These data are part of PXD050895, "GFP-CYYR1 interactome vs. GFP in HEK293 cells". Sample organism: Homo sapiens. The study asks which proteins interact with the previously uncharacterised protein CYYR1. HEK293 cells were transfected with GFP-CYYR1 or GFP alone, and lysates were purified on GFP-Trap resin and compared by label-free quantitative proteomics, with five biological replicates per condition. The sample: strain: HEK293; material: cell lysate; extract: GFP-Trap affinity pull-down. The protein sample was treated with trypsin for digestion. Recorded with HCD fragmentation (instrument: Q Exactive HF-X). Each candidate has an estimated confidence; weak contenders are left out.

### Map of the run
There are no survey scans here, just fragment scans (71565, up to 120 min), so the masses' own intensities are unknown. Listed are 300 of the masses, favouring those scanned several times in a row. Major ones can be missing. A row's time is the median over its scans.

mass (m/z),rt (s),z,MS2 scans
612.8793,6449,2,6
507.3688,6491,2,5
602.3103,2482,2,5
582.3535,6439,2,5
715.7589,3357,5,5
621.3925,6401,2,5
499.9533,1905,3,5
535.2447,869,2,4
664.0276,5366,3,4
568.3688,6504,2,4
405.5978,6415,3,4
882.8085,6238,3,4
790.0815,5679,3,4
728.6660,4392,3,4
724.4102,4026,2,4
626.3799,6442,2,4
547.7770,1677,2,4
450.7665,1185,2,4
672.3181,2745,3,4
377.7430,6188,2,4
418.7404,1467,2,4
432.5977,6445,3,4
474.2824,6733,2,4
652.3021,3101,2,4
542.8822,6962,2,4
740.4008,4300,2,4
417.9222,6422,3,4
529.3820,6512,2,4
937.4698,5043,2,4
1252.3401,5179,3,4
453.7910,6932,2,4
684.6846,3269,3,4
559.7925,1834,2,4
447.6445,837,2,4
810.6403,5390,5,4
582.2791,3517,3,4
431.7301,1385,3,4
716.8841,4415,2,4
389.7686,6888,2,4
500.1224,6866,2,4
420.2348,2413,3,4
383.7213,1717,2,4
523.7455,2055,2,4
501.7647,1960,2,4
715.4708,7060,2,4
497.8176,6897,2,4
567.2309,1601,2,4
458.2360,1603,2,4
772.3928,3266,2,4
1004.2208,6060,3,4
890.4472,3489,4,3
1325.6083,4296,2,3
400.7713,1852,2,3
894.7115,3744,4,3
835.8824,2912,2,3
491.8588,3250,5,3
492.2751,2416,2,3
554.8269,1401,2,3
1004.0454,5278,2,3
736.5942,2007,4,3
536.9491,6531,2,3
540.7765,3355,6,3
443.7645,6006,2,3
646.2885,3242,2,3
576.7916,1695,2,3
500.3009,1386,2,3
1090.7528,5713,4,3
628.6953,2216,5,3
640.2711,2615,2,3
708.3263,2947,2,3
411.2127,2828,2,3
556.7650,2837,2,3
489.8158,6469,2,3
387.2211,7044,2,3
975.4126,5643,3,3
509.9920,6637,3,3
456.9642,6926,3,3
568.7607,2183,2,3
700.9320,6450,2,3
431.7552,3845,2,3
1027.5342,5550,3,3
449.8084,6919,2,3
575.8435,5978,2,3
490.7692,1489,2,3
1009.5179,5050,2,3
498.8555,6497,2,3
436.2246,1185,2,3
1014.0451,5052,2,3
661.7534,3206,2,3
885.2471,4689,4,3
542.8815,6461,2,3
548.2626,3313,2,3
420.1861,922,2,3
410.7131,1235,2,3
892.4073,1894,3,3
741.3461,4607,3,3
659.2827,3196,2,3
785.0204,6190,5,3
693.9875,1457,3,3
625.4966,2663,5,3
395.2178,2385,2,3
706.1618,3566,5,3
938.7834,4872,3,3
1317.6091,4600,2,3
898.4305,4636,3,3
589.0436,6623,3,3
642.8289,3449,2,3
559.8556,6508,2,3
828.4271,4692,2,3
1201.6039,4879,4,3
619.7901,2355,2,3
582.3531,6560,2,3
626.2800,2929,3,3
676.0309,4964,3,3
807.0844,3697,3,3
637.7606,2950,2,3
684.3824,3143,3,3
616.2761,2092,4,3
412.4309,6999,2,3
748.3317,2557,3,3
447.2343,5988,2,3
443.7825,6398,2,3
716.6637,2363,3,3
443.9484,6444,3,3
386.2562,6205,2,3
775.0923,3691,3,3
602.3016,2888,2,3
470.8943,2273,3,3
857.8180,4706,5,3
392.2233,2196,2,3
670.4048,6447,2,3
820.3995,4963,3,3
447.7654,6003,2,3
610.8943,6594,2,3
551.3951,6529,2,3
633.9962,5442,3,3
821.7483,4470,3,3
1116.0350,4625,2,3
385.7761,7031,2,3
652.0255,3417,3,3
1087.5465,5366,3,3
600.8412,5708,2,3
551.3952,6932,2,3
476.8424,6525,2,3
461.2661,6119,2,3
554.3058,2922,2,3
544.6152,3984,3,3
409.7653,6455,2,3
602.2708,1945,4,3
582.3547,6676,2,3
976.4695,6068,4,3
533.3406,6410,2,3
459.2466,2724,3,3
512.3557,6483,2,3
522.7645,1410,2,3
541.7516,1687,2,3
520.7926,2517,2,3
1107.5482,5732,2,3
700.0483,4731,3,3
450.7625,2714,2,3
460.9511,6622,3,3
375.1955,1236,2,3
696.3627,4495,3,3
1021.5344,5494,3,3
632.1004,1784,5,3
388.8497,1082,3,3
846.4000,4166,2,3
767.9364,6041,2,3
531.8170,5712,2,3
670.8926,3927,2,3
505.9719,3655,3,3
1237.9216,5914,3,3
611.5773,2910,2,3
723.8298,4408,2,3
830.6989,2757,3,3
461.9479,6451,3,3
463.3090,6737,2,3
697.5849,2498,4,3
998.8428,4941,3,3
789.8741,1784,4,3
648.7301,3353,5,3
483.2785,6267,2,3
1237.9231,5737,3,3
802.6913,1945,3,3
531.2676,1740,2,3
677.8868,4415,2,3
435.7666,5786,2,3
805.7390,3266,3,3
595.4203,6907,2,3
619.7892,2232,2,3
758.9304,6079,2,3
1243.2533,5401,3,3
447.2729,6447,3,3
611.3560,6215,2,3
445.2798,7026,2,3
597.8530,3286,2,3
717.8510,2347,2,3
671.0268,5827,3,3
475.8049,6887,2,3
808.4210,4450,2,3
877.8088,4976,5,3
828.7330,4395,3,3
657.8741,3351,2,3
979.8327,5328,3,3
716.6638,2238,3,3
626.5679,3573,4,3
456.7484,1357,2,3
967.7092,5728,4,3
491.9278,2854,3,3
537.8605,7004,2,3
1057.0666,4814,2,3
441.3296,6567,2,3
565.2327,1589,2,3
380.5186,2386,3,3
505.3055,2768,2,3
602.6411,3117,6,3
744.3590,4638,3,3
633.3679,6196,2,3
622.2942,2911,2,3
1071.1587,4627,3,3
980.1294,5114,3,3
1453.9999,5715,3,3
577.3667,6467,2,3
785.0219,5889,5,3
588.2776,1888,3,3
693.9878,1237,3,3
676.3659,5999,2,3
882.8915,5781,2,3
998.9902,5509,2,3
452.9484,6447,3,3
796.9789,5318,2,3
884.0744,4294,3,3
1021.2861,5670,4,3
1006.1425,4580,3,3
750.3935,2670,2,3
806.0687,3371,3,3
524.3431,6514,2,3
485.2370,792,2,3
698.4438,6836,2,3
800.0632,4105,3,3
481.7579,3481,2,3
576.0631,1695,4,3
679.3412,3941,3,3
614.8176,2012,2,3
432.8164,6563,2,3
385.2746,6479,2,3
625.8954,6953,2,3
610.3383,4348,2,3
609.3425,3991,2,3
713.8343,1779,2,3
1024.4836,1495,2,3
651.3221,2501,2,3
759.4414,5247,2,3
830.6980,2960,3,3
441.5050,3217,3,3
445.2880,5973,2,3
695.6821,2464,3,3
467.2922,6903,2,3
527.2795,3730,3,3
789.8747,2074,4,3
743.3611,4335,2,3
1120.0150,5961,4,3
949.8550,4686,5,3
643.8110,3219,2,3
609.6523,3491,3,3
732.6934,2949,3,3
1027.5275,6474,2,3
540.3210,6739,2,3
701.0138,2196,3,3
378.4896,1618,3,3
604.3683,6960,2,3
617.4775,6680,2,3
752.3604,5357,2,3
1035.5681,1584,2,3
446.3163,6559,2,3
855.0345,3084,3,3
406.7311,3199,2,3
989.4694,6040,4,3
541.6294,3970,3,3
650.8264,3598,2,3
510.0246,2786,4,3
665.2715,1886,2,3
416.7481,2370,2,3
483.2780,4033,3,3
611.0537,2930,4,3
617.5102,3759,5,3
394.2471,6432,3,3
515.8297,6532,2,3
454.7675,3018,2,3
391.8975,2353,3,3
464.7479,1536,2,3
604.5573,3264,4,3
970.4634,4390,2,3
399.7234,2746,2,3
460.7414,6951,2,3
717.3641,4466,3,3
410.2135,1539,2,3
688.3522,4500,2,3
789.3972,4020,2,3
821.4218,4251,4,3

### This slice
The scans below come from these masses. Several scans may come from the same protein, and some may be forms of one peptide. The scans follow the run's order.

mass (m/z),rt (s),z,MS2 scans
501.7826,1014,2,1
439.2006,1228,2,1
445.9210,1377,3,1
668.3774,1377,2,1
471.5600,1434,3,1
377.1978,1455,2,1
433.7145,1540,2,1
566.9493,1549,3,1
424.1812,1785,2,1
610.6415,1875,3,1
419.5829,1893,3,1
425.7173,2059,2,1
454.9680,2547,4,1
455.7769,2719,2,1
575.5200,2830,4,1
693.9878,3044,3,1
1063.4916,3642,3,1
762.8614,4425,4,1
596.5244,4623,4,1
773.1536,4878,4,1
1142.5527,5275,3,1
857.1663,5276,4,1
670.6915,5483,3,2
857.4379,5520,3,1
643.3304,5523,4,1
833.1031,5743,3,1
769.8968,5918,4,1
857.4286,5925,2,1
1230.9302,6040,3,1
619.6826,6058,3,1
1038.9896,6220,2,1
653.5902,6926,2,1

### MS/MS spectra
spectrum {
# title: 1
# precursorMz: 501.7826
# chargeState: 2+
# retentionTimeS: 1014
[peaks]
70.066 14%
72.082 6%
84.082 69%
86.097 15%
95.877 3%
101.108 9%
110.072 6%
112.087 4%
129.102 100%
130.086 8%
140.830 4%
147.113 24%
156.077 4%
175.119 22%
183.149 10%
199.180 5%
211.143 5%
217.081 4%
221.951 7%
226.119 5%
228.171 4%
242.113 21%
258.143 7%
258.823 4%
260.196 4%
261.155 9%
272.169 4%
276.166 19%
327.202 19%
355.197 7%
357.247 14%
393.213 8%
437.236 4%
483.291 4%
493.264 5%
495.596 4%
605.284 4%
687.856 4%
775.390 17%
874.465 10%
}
Peaks accounted for: [(147.113, "y1 +K"), (261.155, "y2 +N"), (605.284, "y5 +SQE"), (775.390, "y7 +GI"), (874.465, "y8 +V"), (228.171, "b2 +KV"), (129.102, "y1-H2O"), (130.086, "y1-NH3"), (211.143, "b2-NH3"), (101.108, "a1"), (493.264, "precursor-NH3 2+"), (258.143, "int GIS"), (72.082, "imm V"), (84.082, "imm K-NH3"), (86.097, "imm L/I")]
Candidates:
- KVGISQENK (near certain)

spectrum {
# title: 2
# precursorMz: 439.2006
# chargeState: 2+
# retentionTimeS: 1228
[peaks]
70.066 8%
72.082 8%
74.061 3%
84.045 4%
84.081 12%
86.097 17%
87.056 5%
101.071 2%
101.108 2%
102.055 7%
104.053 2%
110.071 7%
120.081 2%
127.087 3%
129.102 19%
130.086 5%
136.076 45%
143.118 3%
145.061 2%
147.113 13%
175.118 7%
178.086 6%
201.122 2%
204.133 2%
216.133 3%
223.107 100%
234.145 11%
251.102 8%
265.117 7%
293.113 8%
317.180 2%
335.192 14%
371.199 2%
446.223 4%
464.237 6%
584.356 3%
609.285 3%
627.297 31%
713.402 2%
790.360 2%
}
Peaks accounted for: [(147.113, "y1 +K"), (234.145, "y2 +S"), (335.192, "y3 +T"), (464.237, "y4 +E"), (627.297, "y5 +Y"), (790.360, "y6 +Y"), (251.102, "b2 +SY"), (129.102, "y1-H2O"), (130.086, "y1-NH3"), (216.133, "y2-H2O"), (317.180, "y3-H2O"), (446.223, "y4-H2O"), (609.285, "y5-H2O"), (223.107, "a2"), (265.117, "int YE-CO"), (293.113, "int YE"), (74.061, "imm T"), (84.045, "imm E-H2O"), (84.081, "imm K-NH3"), (101.108, "imm K"), (102.055, "imm E"), (136.076, "imm Y")]
Candidates:
- SYYETSK (near certain)

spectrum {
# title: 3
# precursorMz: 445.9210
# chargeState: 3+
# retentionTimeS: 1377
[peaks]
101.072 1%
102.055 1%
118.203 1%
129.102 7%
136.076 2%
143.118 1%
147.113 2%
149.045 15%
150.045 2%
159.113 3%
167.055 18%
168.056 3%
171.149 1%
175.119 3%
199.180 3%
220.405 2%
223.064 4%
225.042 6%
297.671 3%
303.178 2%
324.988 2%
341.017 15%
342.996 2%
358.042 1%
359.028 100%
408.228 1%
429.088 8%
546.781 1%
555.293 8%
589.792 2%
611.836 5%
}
Peaks accounted for: [(175.119, "y1 +R"), (555.293, "y9 2+"), (611.836, "y10 2+ +L"), (408.228, "y10 3+"), (546.781, "y9-NH3 2+"), (199.180, "a2"), (101.072, "imm Q"), (102.055, "imm E")]
Candidates:
- LLGRHEQVVER (very likely)

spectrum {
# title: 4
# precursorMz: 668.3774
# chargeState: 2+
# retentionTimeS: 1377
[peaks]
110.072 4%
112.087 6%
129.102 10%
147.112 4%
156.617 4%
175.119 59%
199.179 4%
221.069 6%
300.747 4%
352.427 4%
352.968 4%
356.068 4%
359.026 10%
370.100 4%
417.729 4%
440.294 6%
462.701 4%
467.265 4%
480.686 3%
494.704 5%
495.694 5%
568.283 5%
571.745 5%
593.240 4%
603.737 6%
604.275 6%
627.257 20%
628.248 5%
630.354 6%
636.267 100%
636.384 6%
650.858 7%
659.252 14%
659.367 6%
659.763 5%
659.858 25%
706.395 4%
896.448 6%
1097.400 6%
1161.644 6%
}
Peaks accounted for: [(175.119, "y1 +R"), (630.354, "y5"), (896.448, "y7 +HE"), (440.294, "b4"), (706.395, "b6 +HE"), (417.729, "b7 2+ +Q"), (467.265, "b8 2+ +V"), (1161.644, "b10 +VE"), (199.179, "a2"), (659.367, "precursor-H2O 2+"), (659.858, "precursor-NH3 2+"), (110.072, "imm H"), (112.087, "imm R-NH3")]
Candidates:
- LLGRHEQVVER (near certain)

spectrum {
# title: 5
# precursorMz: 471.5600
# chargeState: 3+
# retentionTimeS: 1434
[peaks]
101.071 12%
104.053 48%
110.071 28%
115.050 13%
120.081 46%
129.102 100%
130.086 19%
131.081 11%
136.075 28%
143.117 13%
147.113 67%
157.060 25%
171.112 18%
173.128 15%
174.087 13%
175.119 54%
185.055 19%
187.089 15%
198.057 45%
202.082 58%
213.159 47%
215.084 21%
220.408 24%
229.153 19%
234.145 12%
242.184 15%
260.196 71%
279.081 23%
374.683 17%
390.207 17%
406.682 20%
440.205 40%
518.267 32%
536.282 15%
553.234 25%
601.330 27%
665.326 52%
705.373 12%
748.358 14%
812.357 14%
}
Peaks accounted for: [(147.113, "y1 +K"), (234.145, "y2 +S"), (705.373, "y6"), (202.082, "b2 +SN"), (129.102, "y1-H2O"), (130.086, "y1-NH3"), (185.055, "b2-NH3"), (174.087, "a2"), (120.081, "imm F")]
Candidates:
- SNFSNSADDIKSK (very likely)

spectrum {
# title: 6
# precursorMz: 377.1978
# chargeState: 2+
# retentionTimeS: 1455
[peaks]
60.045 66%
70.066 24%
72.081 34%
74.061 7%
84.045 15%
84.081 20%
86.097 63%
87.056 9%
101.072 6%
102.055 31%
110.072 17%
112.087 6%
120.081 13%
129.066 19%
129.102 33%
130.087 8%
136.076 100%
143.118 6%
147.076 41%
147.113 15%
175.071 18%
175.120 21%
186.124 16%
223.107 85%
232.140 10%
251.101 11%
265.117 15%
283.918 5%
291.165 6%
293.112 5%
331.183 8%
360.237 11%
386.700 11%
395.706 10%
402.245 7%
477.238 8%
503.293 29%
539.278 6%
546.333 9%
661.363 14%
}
Peaks accounted for: [(175.120, "y1 +R"), (232.140, "y2 +G"), (503.293, "y5 +SLA"), (251.101, "b2 +SY"), (60.045, "a1"), (223.107, "a2"), (101.072, "int AG-CO"), (129.066, "int AG"), (86.097, "imm L/I"), (112.087, "imm R-NH3"), (136.076, "imm Y")]
Candidates:
- SYSLAGR (likely)
- SYGSIAR (long shot)
More than one sequence is compatible with the scan.

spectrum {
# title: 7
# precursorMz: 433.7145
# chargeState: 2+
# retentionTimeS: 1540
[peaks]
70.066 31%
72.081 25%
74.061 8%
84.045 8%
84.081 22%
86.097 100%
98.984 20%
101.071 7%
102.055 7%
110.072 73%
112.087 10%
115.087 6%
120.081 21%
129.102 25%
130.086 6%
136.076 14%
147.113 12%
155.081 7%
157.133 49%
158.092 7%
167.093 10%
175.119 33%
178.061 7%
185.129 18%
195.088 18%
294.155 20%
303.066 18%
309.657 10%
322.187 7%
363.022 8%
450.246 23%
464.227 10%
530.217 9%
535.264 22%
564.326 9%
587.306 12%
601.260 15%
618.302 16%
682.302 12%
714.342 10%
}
Peaks accounted for: [(175.119, "y1 +R"), (464.227, "y4 +SMA"), (535.264, "y5 +A"), (682.302, "y6 +M[+15.9949]"), (185.129, "b2 +AL"), (158.092, "y1-NH3"), (618.302, "y6-CH4SO"), (157.133, "a2"), (86.097, "imm L/I"), (112.087, "imm R-NH3")]
Candidates:
- ALM[+15.9949]ASMAR (near certain)

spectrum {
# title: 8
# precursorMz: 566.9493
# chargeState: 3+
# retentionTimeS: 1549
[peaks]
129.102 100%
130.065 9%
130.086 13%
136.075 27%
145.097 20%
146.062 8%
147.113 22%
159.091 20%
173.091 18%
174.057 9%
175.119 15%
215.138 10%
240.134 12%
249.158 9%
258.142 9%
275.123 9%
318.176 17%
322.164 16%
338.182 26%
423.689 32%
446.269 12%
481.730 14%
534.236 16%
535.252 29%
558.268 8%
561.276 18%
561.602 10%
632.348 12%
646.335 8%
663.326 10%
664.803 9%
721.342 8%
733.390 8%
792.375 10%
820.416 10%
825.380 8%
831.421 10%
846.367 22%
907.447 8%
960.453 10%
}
Peaks accounted for: [(147.113, "y1 +K"), (318.176, "y3 +GN"), (446.269, "y4 +K"), (632.348, "y5 +W"), (733.390, "y6 +T"), (820.416, "y7 +S"), (907.447, "y8 +S"), (664.803, "y11 2+ +YEE"), (721.342, "y12 2+ +I"), (258.142, "b2 +KE"), (663.326, "b5 +IYE"), (792.375, "b6 +E"), (534.236, "b9 2+ +SST"), (129.102, "y1-H2O"), (130.086, "y1-NH3"), (240.134, "b2-H2O"), (561.276, "precursor-NH3 3+"), (136.075, "imm Y"), (159.091, "imm W")]
Candidates:
- KEIYEESSTWKGNK (near certain)

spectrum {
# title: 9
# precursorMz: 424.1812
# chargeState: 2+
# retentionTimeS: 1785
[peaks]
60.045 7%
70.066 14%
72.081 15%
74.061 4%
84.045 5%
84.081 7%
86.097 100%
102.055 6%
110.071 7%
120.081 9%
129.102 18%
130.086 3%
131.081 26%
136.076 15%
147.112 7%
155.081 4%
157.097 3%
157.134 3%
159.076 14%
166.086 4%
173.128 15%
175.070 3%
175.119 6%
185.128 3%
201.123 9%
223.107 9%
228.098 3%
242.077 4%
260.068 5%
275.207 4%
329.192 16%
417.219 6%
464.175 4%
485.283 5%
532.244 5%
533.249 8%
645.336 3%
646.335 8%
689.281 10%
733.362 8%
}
Peaks accounted for: [(175.119, "y1 +R"), (417.219, "y3 +QN"), (532.244, "y4 +D"), (159.076, "a2"), (84.045, "imm E-H2O"), (102.055, "imm E")]
Candidates:
- DAEDQNR (very likely)

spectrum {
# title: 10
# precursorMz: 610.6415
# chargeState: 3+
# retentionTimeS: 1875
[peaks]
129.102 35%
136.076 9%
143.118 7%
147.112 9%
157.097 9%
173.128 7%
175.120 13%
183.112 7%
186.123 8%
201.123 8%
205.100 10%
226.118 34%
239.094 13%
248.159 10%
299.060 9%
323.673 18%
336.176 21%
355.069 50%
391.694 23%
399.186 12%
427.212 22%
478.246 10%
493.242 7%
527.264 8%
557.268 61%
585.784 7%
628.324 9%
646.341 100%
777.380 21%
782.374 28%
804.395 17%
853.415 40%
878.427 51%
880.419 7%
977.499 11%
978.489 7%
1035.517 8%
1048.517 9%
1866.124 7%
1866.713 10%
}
Peaks accounted for: [(147.112, "y1 +K"), (248.159, "y2 +T"), (478.246, "y4 +TE"), (646.341, "y6 +PA"), (323.673, "y6 2+"), (777.380, "y7 +M"), (878.427, "y8 +T"), (977.499, "y9 +V"), (1048.517, "y10 +A"), (557.268, "b5"), (782.374, "b7 +PQ"), (391.694, "b7 2+"), (853.415, "b8 +A"), (427.212, "b8 2+"), (527.264, "b10 2+ +VT"), (129.102, "y1-H2O"), (628.324, "y6-H2O"), (1035.517, "b10-H2O"), (173.128, "int VT-CO"), (183.112, "int VT-H2O"), (201.123, "int VT"), (226.118, "int PQ"), (399.186, "int PATE")]
Candidates:
- KQNADPQAVTMPATETK (near certain)

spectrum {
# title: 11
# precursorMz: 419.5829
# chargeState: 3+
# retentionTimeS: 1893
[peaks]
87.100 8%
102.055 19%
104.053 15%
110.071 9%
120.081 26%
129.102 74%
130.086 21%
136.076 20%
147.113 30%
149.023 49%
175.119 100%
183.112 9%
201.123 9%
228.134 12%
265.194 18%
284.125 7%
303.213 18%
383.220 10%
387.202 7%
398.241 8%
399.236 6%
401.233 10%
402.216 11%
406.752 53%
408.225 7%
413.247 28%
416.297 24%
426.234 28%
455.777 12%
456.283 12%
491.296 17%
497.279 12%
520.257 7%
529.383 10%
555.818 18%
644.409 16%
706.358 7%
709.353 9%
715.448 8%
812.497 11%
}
Peaks accounted for: [(175.119, "y1 +R"), (303.213, "y2 +K"), (416.297, "y3 +L"), (529.383, "y4 +L"), (265.194, "y4 2+"), (644.409, "y5 +D"), (715.448, "y6 +A"), (812.497, "y7 +P"), (406.752, "y7 2+"), (456.283, "y8 2+ +V"), (398.241, "y7-NH3 2+"), (426.234, "b4-H2O"), (709.353, "b7-H2O"), (102.055, "a1"), (413.247, "precursor-H2O 3+"), (284.125, "int PAD")]
Candidates:
- ESKVPADLLKR picked at isotope +1 (very likely)

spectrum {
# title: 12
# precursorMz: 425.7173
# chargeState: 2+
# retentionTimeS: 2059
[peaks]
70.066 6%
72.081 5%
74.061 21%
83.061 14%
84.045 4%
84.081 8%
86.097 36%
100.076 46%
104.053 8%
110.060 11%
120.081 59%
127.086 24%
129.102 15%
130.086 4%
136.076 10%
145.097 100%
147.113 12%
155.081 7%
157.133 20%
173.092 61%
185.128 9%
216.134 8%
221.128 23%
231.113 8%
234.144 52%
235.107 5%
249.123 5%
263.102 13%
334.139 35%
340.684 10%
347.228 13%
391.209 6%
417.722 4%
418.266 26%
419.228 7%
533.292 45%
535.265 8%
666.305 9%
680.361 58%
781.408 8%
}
Against scan 7, the neutral mass is about 15.99 Da lighter. The peaks in common include that scan's b2 and y5. Moved by the same mass: that scan's y6 to 666.305.
Peaks accounted for: [(535.265, "y5"), (666.305, "y6 +M"), (185.128, "b2 +AL"), (157.133, "a2"), (86.097, "imm L/I"), (104.053, "imm M")]
Candidates:
- ALMASMAR (toss-up)
- SKTDGSQK (long shot)
More than one sequence is compatible with the scan.

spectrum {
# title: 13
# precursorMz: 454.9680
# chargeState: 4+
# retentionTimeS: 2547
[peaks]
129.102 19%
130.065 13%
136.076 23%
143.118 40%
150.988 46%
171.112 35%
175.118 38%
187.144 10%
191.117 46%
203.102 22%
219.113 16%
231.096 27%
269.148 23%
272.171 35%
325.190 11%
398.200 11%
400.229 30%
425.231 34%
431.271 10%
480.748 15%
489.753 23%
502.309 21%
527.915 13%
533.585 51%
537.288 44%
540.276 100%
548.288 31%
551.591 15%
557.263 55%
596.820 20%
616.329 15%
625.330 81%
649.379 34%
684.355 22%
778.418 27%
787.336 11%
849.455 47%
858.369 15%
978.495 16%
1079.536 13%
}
Peaks accounted for: [(175.118, "y1 +R"), (272.171, "y2 +P"), (400.229, "y3 +Q"), (537.288, "y4 +H"), (269.148, "y4 2+"), (684.355, "y5 +F"), (533.585, "y12 3+"), (557.263, "y13 3+ +A"), (219.113, "b2 +FA"), (398.200, "y6-NH3 2+"), (191.117, "a2")]
Candidates:
- FAAERDWEQFHQPR (near certain)

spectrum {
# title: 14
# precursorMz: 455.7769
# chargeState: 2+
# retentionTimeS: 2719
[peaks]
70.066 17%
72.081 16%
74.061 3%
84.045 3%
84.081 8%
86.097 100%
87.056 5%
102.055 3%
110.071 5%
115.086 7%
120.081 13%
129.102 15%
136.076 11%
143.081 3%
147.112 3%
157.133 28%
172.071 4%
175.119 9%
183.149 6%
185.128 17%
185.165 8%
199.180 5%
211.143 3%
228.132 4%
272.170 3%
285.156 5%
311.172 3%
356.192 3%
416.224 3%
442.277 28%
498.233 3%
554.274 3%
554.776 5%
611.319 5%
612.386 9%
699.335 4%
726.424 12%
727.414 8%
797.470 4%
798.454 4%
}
Peaks accounted for: [(175.119, "y1 +R"), (442.277, "y4 +PLG"), (612.386, "y6 +GL"), (726.424, "y7 +N"), (797.470, "y8 +A"), (185.128, "b2 +LA"), (356.192, "b4 +NG"), (157.133, "a2"), (172.071, "int NG"), (183.149, "int LP-CO"), (211.143, "int LP"), (285.156, "int NGL"), (70.066, "imm P"), (86.097, "imm L/I"), (87.056, "imm N")]
Candidates:
- LANGLPLGR (near certain)

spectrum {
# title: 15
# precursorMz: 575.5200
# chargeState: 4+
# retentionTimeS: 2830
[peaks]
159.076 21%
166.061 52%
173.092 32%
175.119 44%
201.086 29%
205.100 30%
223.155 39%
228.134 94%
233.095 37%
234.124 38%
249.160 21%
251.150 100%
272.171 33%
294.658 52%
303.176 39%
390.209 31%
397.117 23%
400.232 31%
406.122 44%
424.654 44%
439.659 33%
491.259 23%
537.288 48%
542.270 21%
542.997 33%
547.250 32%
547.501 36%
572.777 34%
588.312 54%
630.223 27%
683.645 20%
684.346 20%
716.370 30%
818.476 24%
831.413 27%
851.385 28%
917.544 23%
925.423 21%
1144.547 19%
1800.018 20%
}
Peaks accounted for: [(175.119, "y1 +R"), (272.171, "y2 +P"), (400.232, "y3 +Q"), (537.288, "y4 +H"), (851.385, "y13 2+"), (683.645, "y16 3+ +AEF"), (547.250, "y17 4+ +H"), (251.150, "b2 +LH"), (223.155, "a2"), (547.501, "y17 4+ isotope")]
Candidates:
- LHAEFAAERDW[+31.9898]EQFHQPR (long shot)

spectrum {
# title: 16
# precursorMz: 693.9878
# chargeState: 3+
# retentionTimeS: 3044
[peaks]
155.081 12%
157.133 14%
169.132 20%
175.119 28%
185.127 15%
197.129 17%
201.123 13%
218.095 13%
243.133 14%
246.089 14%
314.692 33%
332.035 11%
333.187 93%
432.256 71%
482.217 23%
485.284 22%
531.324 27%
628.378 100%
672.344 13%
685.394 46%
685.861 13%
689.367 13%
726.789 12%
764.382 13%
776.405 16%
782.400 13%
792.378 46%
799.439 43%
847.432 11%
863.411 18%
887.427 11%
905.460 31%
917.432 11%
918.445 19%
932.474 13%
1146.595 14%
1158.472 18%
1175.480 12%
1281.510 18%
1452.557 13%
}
Peaks accounted for: [(175.119, "y1 +R"), (333.187, "y3 +GT"), (432.256, "y4 +V"), (531.324, "y5 +V"), (628.378, "y6 +P"), (314.692, "y6 2+"), (685.394, "y7 +G"), (799.439, "y8 +N"), (246.089, "b2 +NM"), (482.217, "b4 +VH"), (1281.510, "b12"), (1452.557, "b14 +NG"), (726.789, "b14 2+"), (782.400, "y8-NH3"), (218.095, "a2"), (155.081, "int GP"), (169.132, "int PV-CO"), (197.129, "int PV")]
Candidates:
- NMVHP[+15.9949]NVICD[-18.0106]GCNGPVVGTR (long shot)
- NM[+15.9949]VHPNVICD[-18.0106]GCNGPVVGTR (long shot)
These differ only in where the modification sits.

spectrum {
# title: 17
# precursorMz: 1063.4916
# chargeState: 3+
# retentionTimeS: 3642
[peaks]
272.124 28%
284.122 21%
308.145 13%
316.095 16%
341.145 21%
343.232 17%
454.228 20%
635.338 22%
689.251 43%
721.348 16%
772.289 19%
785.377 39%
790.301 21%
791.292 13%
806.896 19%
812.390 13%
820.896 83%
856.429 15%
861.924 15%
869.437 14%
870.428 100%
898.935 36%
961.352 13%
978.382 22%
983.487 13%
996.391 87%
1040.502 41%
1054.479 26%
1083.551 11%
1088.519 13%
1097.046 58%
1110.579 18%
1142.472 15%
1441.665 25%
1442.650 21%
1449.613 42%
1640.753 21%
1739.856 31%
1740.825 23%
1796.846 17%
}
Peaks accounted for: [(308.145, "y3 +TST"), (996.391, "y10"), (1449.613, "y15"), (635.338, "b5"), (869.437, "b7 +PH"), (1110.579, "b10 +GAI"), (721.348, "b13 2+ +SED"), (785.377, "b14 2+ +Q"), (820.896, "b15 2+ +A"), (1739.856, "b16 +V"), (870.428, "b16 2+"), (898.935, "b17 2+ +G"), (1040.502, "b20 2+ +PAD"), (1097.046, "b21 2+ +I"), (978.382, "y10-H2O"), (812.390, "b15-NH3 2+"), (861.924, "b16-NH3 2+"), (1088.519, "b21-NH3 2+"), (284.122, "int PAD"), (316.095, "int PCD"), (341.145, "int GPAD")]
Candidates:
- KYTELPHGAISEDQAVGPADIPCDSTGQTST (very likely)

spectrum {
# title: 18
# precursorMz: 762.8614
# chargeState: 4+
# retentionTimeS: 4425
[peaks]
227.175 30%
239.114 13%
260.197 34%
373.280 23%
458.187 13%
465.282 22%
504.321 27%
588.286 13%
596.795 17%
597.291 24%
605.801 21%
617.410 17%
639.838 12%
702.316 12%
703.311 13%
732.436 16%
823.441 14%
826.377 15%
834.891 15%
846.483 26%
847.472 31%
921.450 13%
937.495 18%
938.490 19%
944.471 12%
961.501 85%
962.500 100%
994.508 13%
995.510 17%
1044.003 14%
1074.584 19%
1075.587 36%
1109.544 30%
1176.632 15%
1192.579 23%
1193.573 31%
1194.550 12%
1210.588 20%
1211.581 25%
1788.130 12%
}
Peaks accounted for: [(921.450, "y15 2+"), (1044.003, "y18 2+ +SSA")]
Candidates:
- QKEFTDNVSSAFEQDDFEEAKEILTK (toss-up)
Apparently also in the isolation window: IITHPNFNGNTLDNDIMLIK/3 at m/z 761.73, with b2 227.175, y2 260.197, y3 373.280, b4 465.282, y4 504.321, y5 617.410, y6 732.436, b7 823.441, b8 937.495, y8 961.501, b9 994.508, y9 1074.584

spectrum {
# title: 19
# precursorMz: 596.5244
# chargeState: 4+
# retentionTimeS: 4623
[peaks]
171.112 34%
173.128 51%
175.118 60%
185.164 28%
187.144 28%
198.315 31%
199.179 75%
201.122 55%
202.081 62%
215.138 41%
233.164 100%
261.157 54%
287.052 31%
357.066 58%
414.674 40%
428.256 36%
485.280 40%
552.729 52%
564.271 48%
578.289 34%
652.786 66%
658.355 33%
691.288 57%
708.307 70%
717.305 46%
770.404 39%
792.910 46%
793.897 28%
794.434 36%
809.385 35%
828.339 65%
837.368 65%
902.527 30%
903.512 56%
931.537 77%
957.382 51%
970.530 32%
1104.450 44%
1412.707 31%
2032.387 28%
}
Peaks accounted for: [(175.118, "y1 +R"), (691.288, "y5"), (828.339, "y6 +H"), (414.674, "y6 2+"), (957.382, "y7 +E"), (1104.450, "y8 +F"), (552.729, "y8 2+"), (652.786, "y10 2+ +SL"), (717.305, "y11 2+ +E"), (837.368, "b7"), (708.307, "y11-H2O 2+"), (809.385, "a7")]
Candidates:
- VGMKEYELESLFEHYCYSR (very likely)

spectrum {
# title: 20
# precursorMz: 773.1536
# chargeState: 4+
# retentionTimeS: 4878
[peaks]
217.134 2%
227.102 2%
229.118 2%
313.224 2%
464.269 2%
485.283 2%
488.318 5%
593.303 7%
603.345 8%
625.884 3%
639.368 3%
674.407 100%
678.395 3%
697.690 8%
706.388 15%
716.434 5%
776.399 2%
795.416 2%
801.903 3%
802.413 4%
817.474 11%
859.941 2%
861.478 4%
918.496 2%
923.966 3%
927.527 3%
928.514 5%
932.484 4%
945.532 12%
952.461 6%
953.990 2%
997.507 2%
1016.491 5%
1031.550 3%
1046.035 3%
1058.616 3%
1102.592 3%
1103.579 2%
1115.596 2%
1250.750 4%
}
Peaks accounted for: [(488.318, "y4"), (603.345, "y5 +D"), (716.434, "y6 +I"), (817.474, "y7 +T"), (945.532, "y8 +Q"), (1058.616, "y9 +I"), (795.416, "y20 3+"), (593.303, "b5"), (706.388, "b6 +L"), (932.484, "b8 +PE"), (1031.550, "b9 +V"), (1102.592, "b10 +A"), (801.903, "b14 2+"), (952.461, "b16 2+ +WD"), (1016.491, "b17 2+ +Q"), (927.527, "y8-H2O"), (928.514, "y8-NH3"), (464.269, "y8-H2O 2+"), (678.395, "a6")]
Candidates:
- RTATYLPEVAKEQDWDQIQTIDSLLR (near certain)

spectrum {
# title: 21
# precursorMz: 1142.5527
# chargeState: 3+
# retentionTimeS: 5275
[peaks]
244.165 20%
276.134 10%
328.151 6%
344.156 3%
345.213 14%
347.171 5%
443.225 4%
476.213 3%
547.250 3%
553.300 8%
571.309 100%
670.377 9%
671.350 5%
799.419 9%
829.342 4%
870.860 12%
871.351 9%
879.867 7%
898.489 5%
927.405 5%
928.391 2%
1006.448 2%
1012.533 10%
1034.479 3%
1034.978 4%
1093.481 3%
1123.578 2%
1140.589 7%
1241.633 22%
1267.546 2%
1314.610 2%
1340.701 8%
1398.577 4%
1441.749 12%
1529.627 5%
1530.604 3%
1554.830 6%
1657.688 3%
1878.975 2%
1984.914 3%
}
Peaks accounted for: [(244.165, "y2 +PK"), (345.213, "y3 +T"), (571.309, "y5 +PE"), (670.377, "y6 +V"), (799.419, "y7 +E"), (898.489, "y8 +V"), (1012.533, "y9 +N"), (1140.589, "y10 +Q"), (1241.633, "y11 +T"), (1340.701, "y12 +V"), (1441.749, "y13 +T"), (1554.830, "y14 +L"), (1123.578, "y20 2+"), (276.134, "b2 +FQ"), (347.171, "b3 +A"), (476.213, "b4 +E"), (547.250, "b5 +A"), (1006.448, "b9"), (1093.481, "b10 +S"), (1267.546, "b12 +SS"), (1398.577, "b13 +M"), (1529.627, "b14 +M"), (1657.688, "b15 +Q"), (829.342, "b15 2+"), (879.867, "b16 2+ +T"), (1984.914, "b18 +LL"), (553.300, "y5-H2O"), (870.860, "b16-H2O 2+"), (871.351, "b16-NH3 2+"), (927.405, "b17-H2O 2+"), (1034.479, "b19-H2O 2+"), (328.151, "int PET"), (344.156, "int TQN"), (443.225, "int VTQN"), (1034.978, "b19-H2O 2+ isotope")]
Candidates:
- FQAEASEKDSSSMMQTLLTVTQNVEVPETPK (near certain)

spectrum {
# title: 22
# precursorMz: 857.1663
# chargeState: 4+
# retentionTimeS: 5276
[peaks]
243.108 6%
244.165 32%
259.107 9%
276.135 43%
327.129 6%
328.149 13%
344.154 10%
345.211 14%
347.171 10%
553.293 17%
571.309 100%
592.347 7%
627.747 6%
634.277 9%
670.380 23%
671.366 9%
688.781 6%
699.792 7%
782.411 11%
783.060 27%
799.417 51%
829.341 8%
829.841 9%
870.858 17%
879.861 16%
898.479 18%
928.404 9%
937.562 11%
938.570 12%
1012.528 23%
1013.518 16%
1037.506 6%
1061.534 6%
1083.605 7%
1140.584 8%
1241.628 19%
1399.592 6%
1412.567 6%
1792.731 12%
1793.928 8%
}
The same neutral mass as scan 21, at another charge and at about the same time. The peaks in common include that scan's y3, y5, y6, y7, y8, y9, y10 and y11.
Peaks accounted for: [(244.165, "y2 +PK"), (345.211, "y3 +T"), (571.309, "y5 +PE"), (670.380, "y6 +V"), (799.417, "y7 +E"), (898.479, "y8 +V"), (1012.528, "y9 +N"), (1140.584, "y10 +Q"), (1241.628, "y11 +T"), (276.135, "b2 +FQ"), (347.171, "b3 +A"), (634.277, "b6 +EAS"), (699.792, "b13 2+"), (829.341, "b15 2+ +MQ"), (879.861, "b16 2+ +T"), (553.293, "y5-H2O"), (259.107, "b2-NH3"), (870.858, "b16-H2O 2+"), (243.108, "int QN"), (328.149, "int PET"), (344.154, "int TQN"), (829.841, "b15 2+ isotope")]
Candidates:
- FQAEASEKDSSSMMQTLLTVTQNVEVPETPK (near certain)

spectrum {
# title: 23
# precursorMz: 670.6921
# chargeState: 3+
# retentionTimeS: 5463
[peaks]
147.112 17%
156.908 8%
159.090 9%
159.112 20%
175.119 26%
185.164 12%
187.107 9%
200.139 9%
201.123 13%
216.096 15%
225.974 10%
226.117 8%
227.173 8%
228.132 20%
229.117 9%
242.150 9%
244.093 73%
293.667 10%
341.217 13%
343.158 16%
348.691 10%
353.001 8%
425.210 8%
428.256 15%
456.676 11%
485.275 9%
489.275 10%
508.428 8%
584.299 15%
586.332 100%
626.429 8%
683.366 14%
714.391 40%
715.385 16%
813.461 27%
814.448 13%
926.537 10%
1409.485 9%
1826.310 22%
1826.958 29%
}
Peaks accounted for: no assignments
Candidates: no reliable match

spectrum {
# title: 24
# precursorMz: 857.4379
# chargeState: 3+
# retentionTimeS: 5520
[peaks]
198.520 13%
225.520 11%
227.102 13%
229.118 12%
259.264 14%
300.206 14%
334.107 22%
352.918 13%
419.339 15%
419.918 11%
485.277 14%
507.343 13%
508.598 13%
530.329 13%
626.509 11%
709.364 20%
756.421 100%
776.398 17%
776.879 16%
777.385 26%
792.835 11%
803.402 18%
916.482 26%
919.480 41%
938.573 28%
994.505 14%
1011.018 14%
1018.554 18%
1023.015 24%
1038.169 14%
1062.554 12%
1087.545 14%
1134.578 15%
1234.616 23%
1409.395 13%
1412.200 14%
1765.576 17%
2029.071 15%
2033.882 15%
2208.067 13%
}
Peaks accounted for: [(530.329, "y4"), (756.421, "y6 +PE"), (919.480, "y7 +Y"), (1018.554, "y8 +V"), (1234.616, "y10 +TD"), (1062.554, "y17 2+"), (334.107, "b3 +SDM"), (803.402, "b7"), (916.482, "b8 +I"), (776.879, "b13 2+"), (777.385, "b13 2+ isotope")]
Candidates:
- SDMLKDIIKEYTDVYPEIIER (very likely)

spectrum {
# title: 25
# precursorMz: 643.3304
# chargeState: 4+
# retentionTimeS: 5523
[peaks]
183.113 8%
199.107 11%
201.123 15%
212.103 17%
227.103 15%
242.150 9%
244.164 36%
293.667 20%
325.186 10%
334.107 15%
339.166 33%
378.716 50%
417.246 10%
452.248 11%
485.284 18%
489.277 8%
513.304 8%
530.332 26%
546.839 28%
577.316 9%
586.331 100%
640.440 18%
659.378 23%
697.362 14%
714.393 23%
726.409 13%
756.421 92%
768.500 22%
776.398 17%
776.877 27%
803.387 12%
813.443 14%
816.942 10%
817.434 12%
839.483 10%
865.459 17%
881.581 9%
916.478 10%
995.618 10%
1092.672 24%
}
The same neutral mass as scan 24, in a different charge state and at about the same time. Recurring here: that scan's b3, b7, b8, b13 2+, y4 and y6.
Peaks accounted for: [(417.246, "y3 +IER"), (530.332, "y4 +I"), (659.378, "y5 +E"), (756.421, "y6 +P"), (378.716, "y6 2+"), (334.107, "b3 +SDM"), (803.387, "b7"), (916.478, "b8 +I"), (776.877, "b13 2+"), (513.304, "y4-NH3")]
Candidates:
- SDMLKDIIKEYTDVYPEIIER (very likely)

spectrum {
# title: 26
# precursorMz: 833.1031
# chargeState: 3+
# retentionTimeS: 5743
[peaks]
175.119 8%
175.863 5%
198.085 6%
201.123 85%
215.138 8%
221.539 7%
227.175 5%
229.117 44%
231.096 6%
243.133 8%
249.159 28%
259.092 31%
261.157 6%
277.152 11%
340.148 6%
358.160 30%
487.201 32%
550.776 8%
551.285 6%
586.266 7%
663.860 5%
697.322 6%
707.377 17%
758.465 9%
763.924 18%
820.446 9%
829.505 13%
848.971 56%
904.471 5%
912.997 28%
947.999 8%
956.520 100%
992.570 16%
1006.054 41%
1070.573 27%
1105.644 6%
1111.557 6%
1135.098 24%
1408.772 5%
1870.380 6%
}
Peaks accounted for: [(175.119, "y1 +R"), (550.776, "y10 2+"), (663.860, "y12 2+ +LL"), (707.377, "y13 2+ +S"), (763.924, "y14 2+ +L"), (848.971, "y16 2+ +GL"), (912.997, "y17 2+ +Q"), (956.520, "y18 2+ +S"), (1006.054, "y19 2+ +V"), (1070.573, "y20 2+ +E"), (1135.098, "y21 2+ +E"), (229.117, "b2 +DI"), (358.160, "b3 +E"), (487.201, "b4 +E"), (586.266, "b5 +V"), (947.999, "y18-NH3 2+"), (340.148, "b3-H2O"), (201.123, "a2"), (215.138, "int IE-CO"), (227.175, "int LL"), (231.096, "int EE-CO"), (243.133, "int IE"), (259.092, "int EE")]
Candidates:
- DIEEVSQGLLSLLGANRAEAQQR (near certain)

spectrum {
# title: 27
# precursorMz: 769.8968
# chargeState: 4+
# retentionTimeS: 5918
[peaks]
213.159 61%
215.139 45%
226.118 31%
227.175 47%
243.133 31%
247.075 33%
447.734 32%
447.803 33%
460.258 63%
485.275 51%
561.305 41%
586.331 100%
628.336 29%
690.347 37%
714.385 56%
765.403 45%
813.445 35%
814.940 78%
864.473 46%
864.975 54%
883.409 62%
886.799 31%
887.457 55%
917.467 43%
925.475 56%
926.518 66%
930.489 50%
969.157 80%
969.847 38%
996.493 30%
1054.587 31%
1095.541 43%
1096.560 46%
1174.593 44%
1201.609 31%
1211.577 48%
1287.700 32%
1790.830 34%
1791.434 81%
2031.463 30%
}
Peaks accounted for: [(460.258, "y4"), (561.305, "y5 +T"), (690.347, "y6 +E"), (917.467, "y8 +NL"), (1174.593, "y10 +EK"), (1287.700, "y11 +I"), (765.403, "y13 2+ +EL"), (814.940, "y14 2+ +V"), (864.473, "y15 2+ +V"), (1095.541, "y19 2+"), (1201.609, "y21 2+ +LV"), (886.799, "y24 3+ +AGK"), (887.457, "b9"), (864.975, "y15 2+ isotope")]
Candidates:
- ATMDAGKLVSDEMVVELIEKNLETPLCK (very likely)

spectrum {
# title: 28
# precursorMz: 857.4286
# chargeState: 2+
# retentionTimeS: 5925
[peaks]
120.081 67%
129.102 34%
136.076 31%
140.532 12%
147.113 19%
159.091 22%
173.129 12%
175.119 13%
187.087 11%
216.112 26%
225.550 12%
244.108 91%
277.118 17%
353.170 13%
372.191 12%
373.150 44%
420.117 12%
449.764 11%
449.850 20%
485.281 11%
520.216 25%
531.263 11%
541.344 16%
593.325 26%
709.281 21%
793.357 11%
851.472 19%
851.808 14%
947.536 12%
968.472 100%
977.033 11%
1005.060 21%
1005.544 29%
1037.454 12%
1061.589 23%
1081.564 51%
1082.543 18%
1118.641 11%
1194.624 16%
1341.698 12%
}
Peaks accounted for: [(147.113, "y1 +K"), (593.325, "y5"), (968.472, "y8 +PYD"), (1081.564, "y9 +L"), (1194.624, "y10 +I"), (1341.698, "y11 +F"), (244.108, "b2 +GW"), (373.150, "b3 +E"), (520.216, "b4 +F"), (129.102, "y1-H2O"), (216.112, "a2"), (277.118, "int EF"), (709.281, "int PYDGEF"), (120.081, "imm F"), (136.076, "imm Y"), (159.091, "imm W")]
Candidates:
- GWEFILPYDGEFIK (near certain)

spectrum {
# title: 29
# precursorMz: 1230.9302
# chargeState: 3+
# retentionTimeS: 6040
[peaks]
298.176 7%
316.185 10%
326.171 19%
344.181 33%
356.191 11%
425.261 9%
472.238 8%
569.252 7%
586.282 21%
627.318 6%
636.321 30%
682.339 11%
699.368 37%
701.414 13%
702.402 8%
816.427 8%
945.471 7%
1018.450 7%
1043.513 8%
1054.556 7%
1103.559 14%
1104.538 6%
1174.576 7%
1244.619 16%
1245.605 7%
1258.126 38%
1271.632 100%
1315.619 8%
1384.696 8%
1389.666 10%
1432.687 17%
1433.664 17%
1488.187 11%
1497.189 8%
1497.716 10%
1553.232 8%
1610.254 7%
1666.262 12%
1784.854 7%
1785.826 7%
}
Peaks accounted for: [(425.261, "y3 +HIR"), (701.414, "y5 +YI"), (816.427, "y6 +D"), (945.471, "y7 +E"), (1103.559, "y9 +GT"), (1174.576, "y10 +A"), (1271.632, "y11 +P"), (636.321, "y11 2+"), (1384.696, "y12 +L"), (1784.854, "y16"), (1258.126, "y23 2+"), (1315.619, "y24 2+ +D"), (1432.687, "y26 2+ +SF"), (1553.232, "y28 2+ +LQ"), (1610.254, "y29 2+ +N"), (344.181, "b3 +[+42.0106]-STI"), (472.238, "b4 +Q"), (586.282, "b5 +N"), (699.368, "b6 +L"), (627.318, "y11-H2O 2+"), (1488.187, "y27-NH3 2+"), (326.171, "b3-H2O"), (569.252, "b5-NH3"), (682.339, "b6-NH3"), (1043.513, "b9-H2O"), (316.185, "a3"), (356.191, "int IQN")]
Candidates:
- [+42.0106]-STIQNLQSFDPFADATKGDDLLPAGTEDYIHIR (near certain)

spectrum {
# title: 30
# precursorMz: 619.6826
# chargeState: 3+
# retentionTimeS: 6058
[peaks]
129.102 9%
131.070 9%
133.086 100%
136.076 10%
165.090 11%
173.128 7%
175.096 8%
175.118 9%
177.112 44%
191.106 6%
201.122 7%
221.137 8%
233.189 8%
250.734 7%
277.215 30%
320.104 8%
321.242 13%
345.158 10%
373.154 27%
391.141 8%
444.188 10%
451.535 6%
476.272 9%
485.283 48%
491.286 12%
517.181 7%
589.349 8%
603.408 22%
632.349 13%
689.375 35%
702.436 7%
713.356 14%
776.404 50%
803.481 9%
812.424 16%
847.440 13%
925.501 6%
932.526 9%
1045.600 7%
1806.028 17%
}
Peaks accounted for: [(476.272, "y4"), (589.349, "y5 +L"), (702.436, "y6 +L"), (803.481, "y7 +T"), (932.526, "y8 +E"), (1045.600, "y9 +I"), (713.356, "b6"), (812.424, "b7 +V"), (925.501, "b8 +I"), (129.102, "y1-H2O"), (847.440, "b15-NH3 2+")]
Candidates:
- EGRLQEVIETLLSLEK (very likely)

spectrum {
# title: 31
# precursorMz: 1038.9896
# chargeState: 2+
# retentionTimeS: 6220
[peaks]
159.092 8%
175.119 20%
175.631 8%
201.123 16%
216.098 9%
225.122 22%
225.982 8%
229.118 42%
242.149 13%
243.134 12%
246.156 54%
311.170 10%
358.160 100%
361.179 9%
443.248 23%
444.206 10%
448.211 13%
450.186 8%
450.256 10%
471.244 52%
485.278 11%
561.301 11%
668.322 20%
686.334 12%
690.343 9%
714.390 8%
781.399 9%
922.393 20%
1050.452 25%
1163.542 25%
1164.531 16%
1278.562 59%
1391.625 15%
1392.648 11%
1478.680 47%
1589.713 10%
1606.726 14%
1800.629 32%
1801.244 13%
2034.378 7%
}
Peaks accounted for: [(175.119, "y1 +R"), (246.156, "y2 +A"), (361.179, "y3 +D"), (448.211, "y4 +S"), (561.301, "y5 +L"), (690.343, "y6 +E"), (922.393, "y8 +CE"), (1050.452, "y9 +Q"), (1163.542, "y10 +I"), (1278.562, "y11 +D"), (1478.680, "y13 +SL"), (1606.726, "y14 +Q"), (243.134, "b2 +[+42.0106]-SL"), (358.160, "b3 +D"), (471.244, "b4 +I"), (686.334, "b6 +QS"), (1589.713, "y14-NH3"), (225.122, "b2-H2O"), (668.322, "b6-H2O"), (781.399, "b7-H2O"), (443.248, "a4"), (201.123, "int SL"), (216.098, "int QS"), (229.118, "int LD"), (242.149, "int IQ"), (444.206, "int DIQS")]
Candidates:
- [+42.0106]-SLDIQSLDIQCEELSDAR (near certain)

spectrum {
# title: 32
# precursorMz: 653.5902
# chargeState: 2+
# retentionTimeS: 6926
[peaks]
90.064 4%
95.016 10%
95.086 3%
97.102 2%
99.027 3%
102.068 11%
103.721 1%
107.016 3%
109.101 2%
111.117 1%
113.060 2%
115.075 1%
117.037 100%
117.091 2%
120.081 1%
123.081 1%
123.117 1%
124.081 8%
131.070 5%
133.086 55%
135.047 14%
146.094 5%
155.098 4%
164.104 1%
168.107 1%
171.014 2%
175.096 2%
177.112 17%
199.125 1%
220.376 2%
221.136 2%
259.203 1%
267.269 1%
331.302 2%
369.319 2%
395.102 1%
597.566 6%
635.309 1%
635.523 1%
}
Peaks accounted for: no assignments
Candidates: unknown

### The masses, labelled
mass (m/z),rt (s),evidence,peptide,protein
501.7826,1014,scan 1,KVGISQENK,PSME3IP1
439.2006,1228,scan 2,SYYETSK,MAGED2
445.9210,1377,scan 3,LLGRHEQVVER,SPC24
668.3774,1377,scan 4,LLGRHEQVVER,SPC24
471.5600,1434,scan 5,SNFSNSADDIKSK,CBX5
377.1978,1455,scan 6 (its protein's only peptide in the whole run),SYSLAGR (uncertain),"CRNKL1, if the peptide is right (rests on one peptide)"
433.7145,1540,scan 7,ALM[+15.9949]ASMAR,MAGED2
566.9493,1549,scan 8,KEIYEESSTWKGNK,MOCS2
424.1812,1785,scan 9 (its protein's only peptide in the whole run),DAEDQNR,BET1L (rests on one peptide)
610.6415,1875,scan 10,KQNADPQAVTMPATETK,MAGED2
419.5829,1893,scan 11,ESKVPADLLKR picked at isotope +1,PRKDC
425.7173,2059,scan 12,ALMASMAR (uncertain),"MAGED2, if the peptide is right"
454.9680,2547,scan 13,FAAERDWEQFHQPR,DCTPP1
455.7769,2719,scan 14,LANGLPLGR,POLR3E
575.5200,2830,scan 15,LHAEFAAERDW[+31.9898]EQFHQPR (only a guess),"DCTPP1, if the peptide is right"
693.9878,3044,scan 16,NMVHP[+15.9949]NVICD[-18.0106]GCNGPVVGTR (only a guess),"SQSTM1, if the peptide is right"
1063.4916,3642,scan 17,KYTELPHGAISEDQAVGPADIPCDSTGQTST,DCTPP1
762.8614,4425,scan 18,QKEFTDNVSSAFEQDDFEEAKEILTK (uncertain),"HSCB, if the peptide is right"
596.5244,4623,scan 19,VGMKEYELESLFEHYCYSR,PEPD
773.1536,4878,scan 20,RTATYLPEVAKEQDWDQIQTIDSLLR,AMMECR1L
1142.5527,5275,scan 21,FQAEASEKDSSSMMQTLLTVTQNVEVPETPK,MAGED2
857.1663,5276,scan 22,FQAEASEKDSSSMMQTLLTVTQNVEVPETPK,MAGED2
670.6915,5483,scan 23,unlabelled,-
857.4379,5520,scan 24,SDMLKDIIKEYTDVYPEIIER,MAGED2
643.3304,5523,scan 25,SDMLKDIIKEYTDVYPEIIER,MAGED2
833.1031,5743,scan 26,DIEEVSQGLLSLLGANRAEAQQR,SPC24
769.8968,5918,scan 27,ATMDAGKLVSDEMVVELIEKNLETPLCK,AK2
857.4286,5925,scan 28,GWEFILPYDGEFIK,POLR3E
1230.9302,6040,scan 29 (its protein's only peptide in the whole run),[+42.0106]-STIQNLQSFDPFADATKGDDLLPAGTEDYIHIR,EIF1B (rests on one peptide)
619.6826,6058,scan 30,EGRLQEVIETLLSLEK,PSMD12
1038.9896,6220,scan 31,[+42.0106]-SLDIQSLDIQCEELSDAR,RNH1
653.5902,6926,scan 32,unlabelled,-

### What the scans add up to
- Scans 2, 7, 10, 21, 22, 24 and 25: 5 peptides of Melanoma-associated antigen D2 (MAGED2, Q9UNF1). These scans cover residues 14-44, 108-124, 208-215, 303-323 and 447-453 of its 606 residues. Scan 12 may belong here too.
- Scans 3, 4 and 26: 2 peptides of Kinetochore protein Spc24 (SPC24, Q8NBT2). These scans cover residues 6-28 and 30-40 of its 197 residues.
- Scans 13 and 17: 2 peptides of dCTP pyrophosphatase 1 (DCTPP1, Q9H773). These scans cover residues 41-54 and 140-170 of its 170 residues. Scan 15 may belong here too.
- Scans 14 and 28: 2 peptides of DNA-directed RNA polymerase III subunit RPC5 (POLR3E, Q9NVU0). These scans cover residues 397-410 and 530-538 of its 708 residues.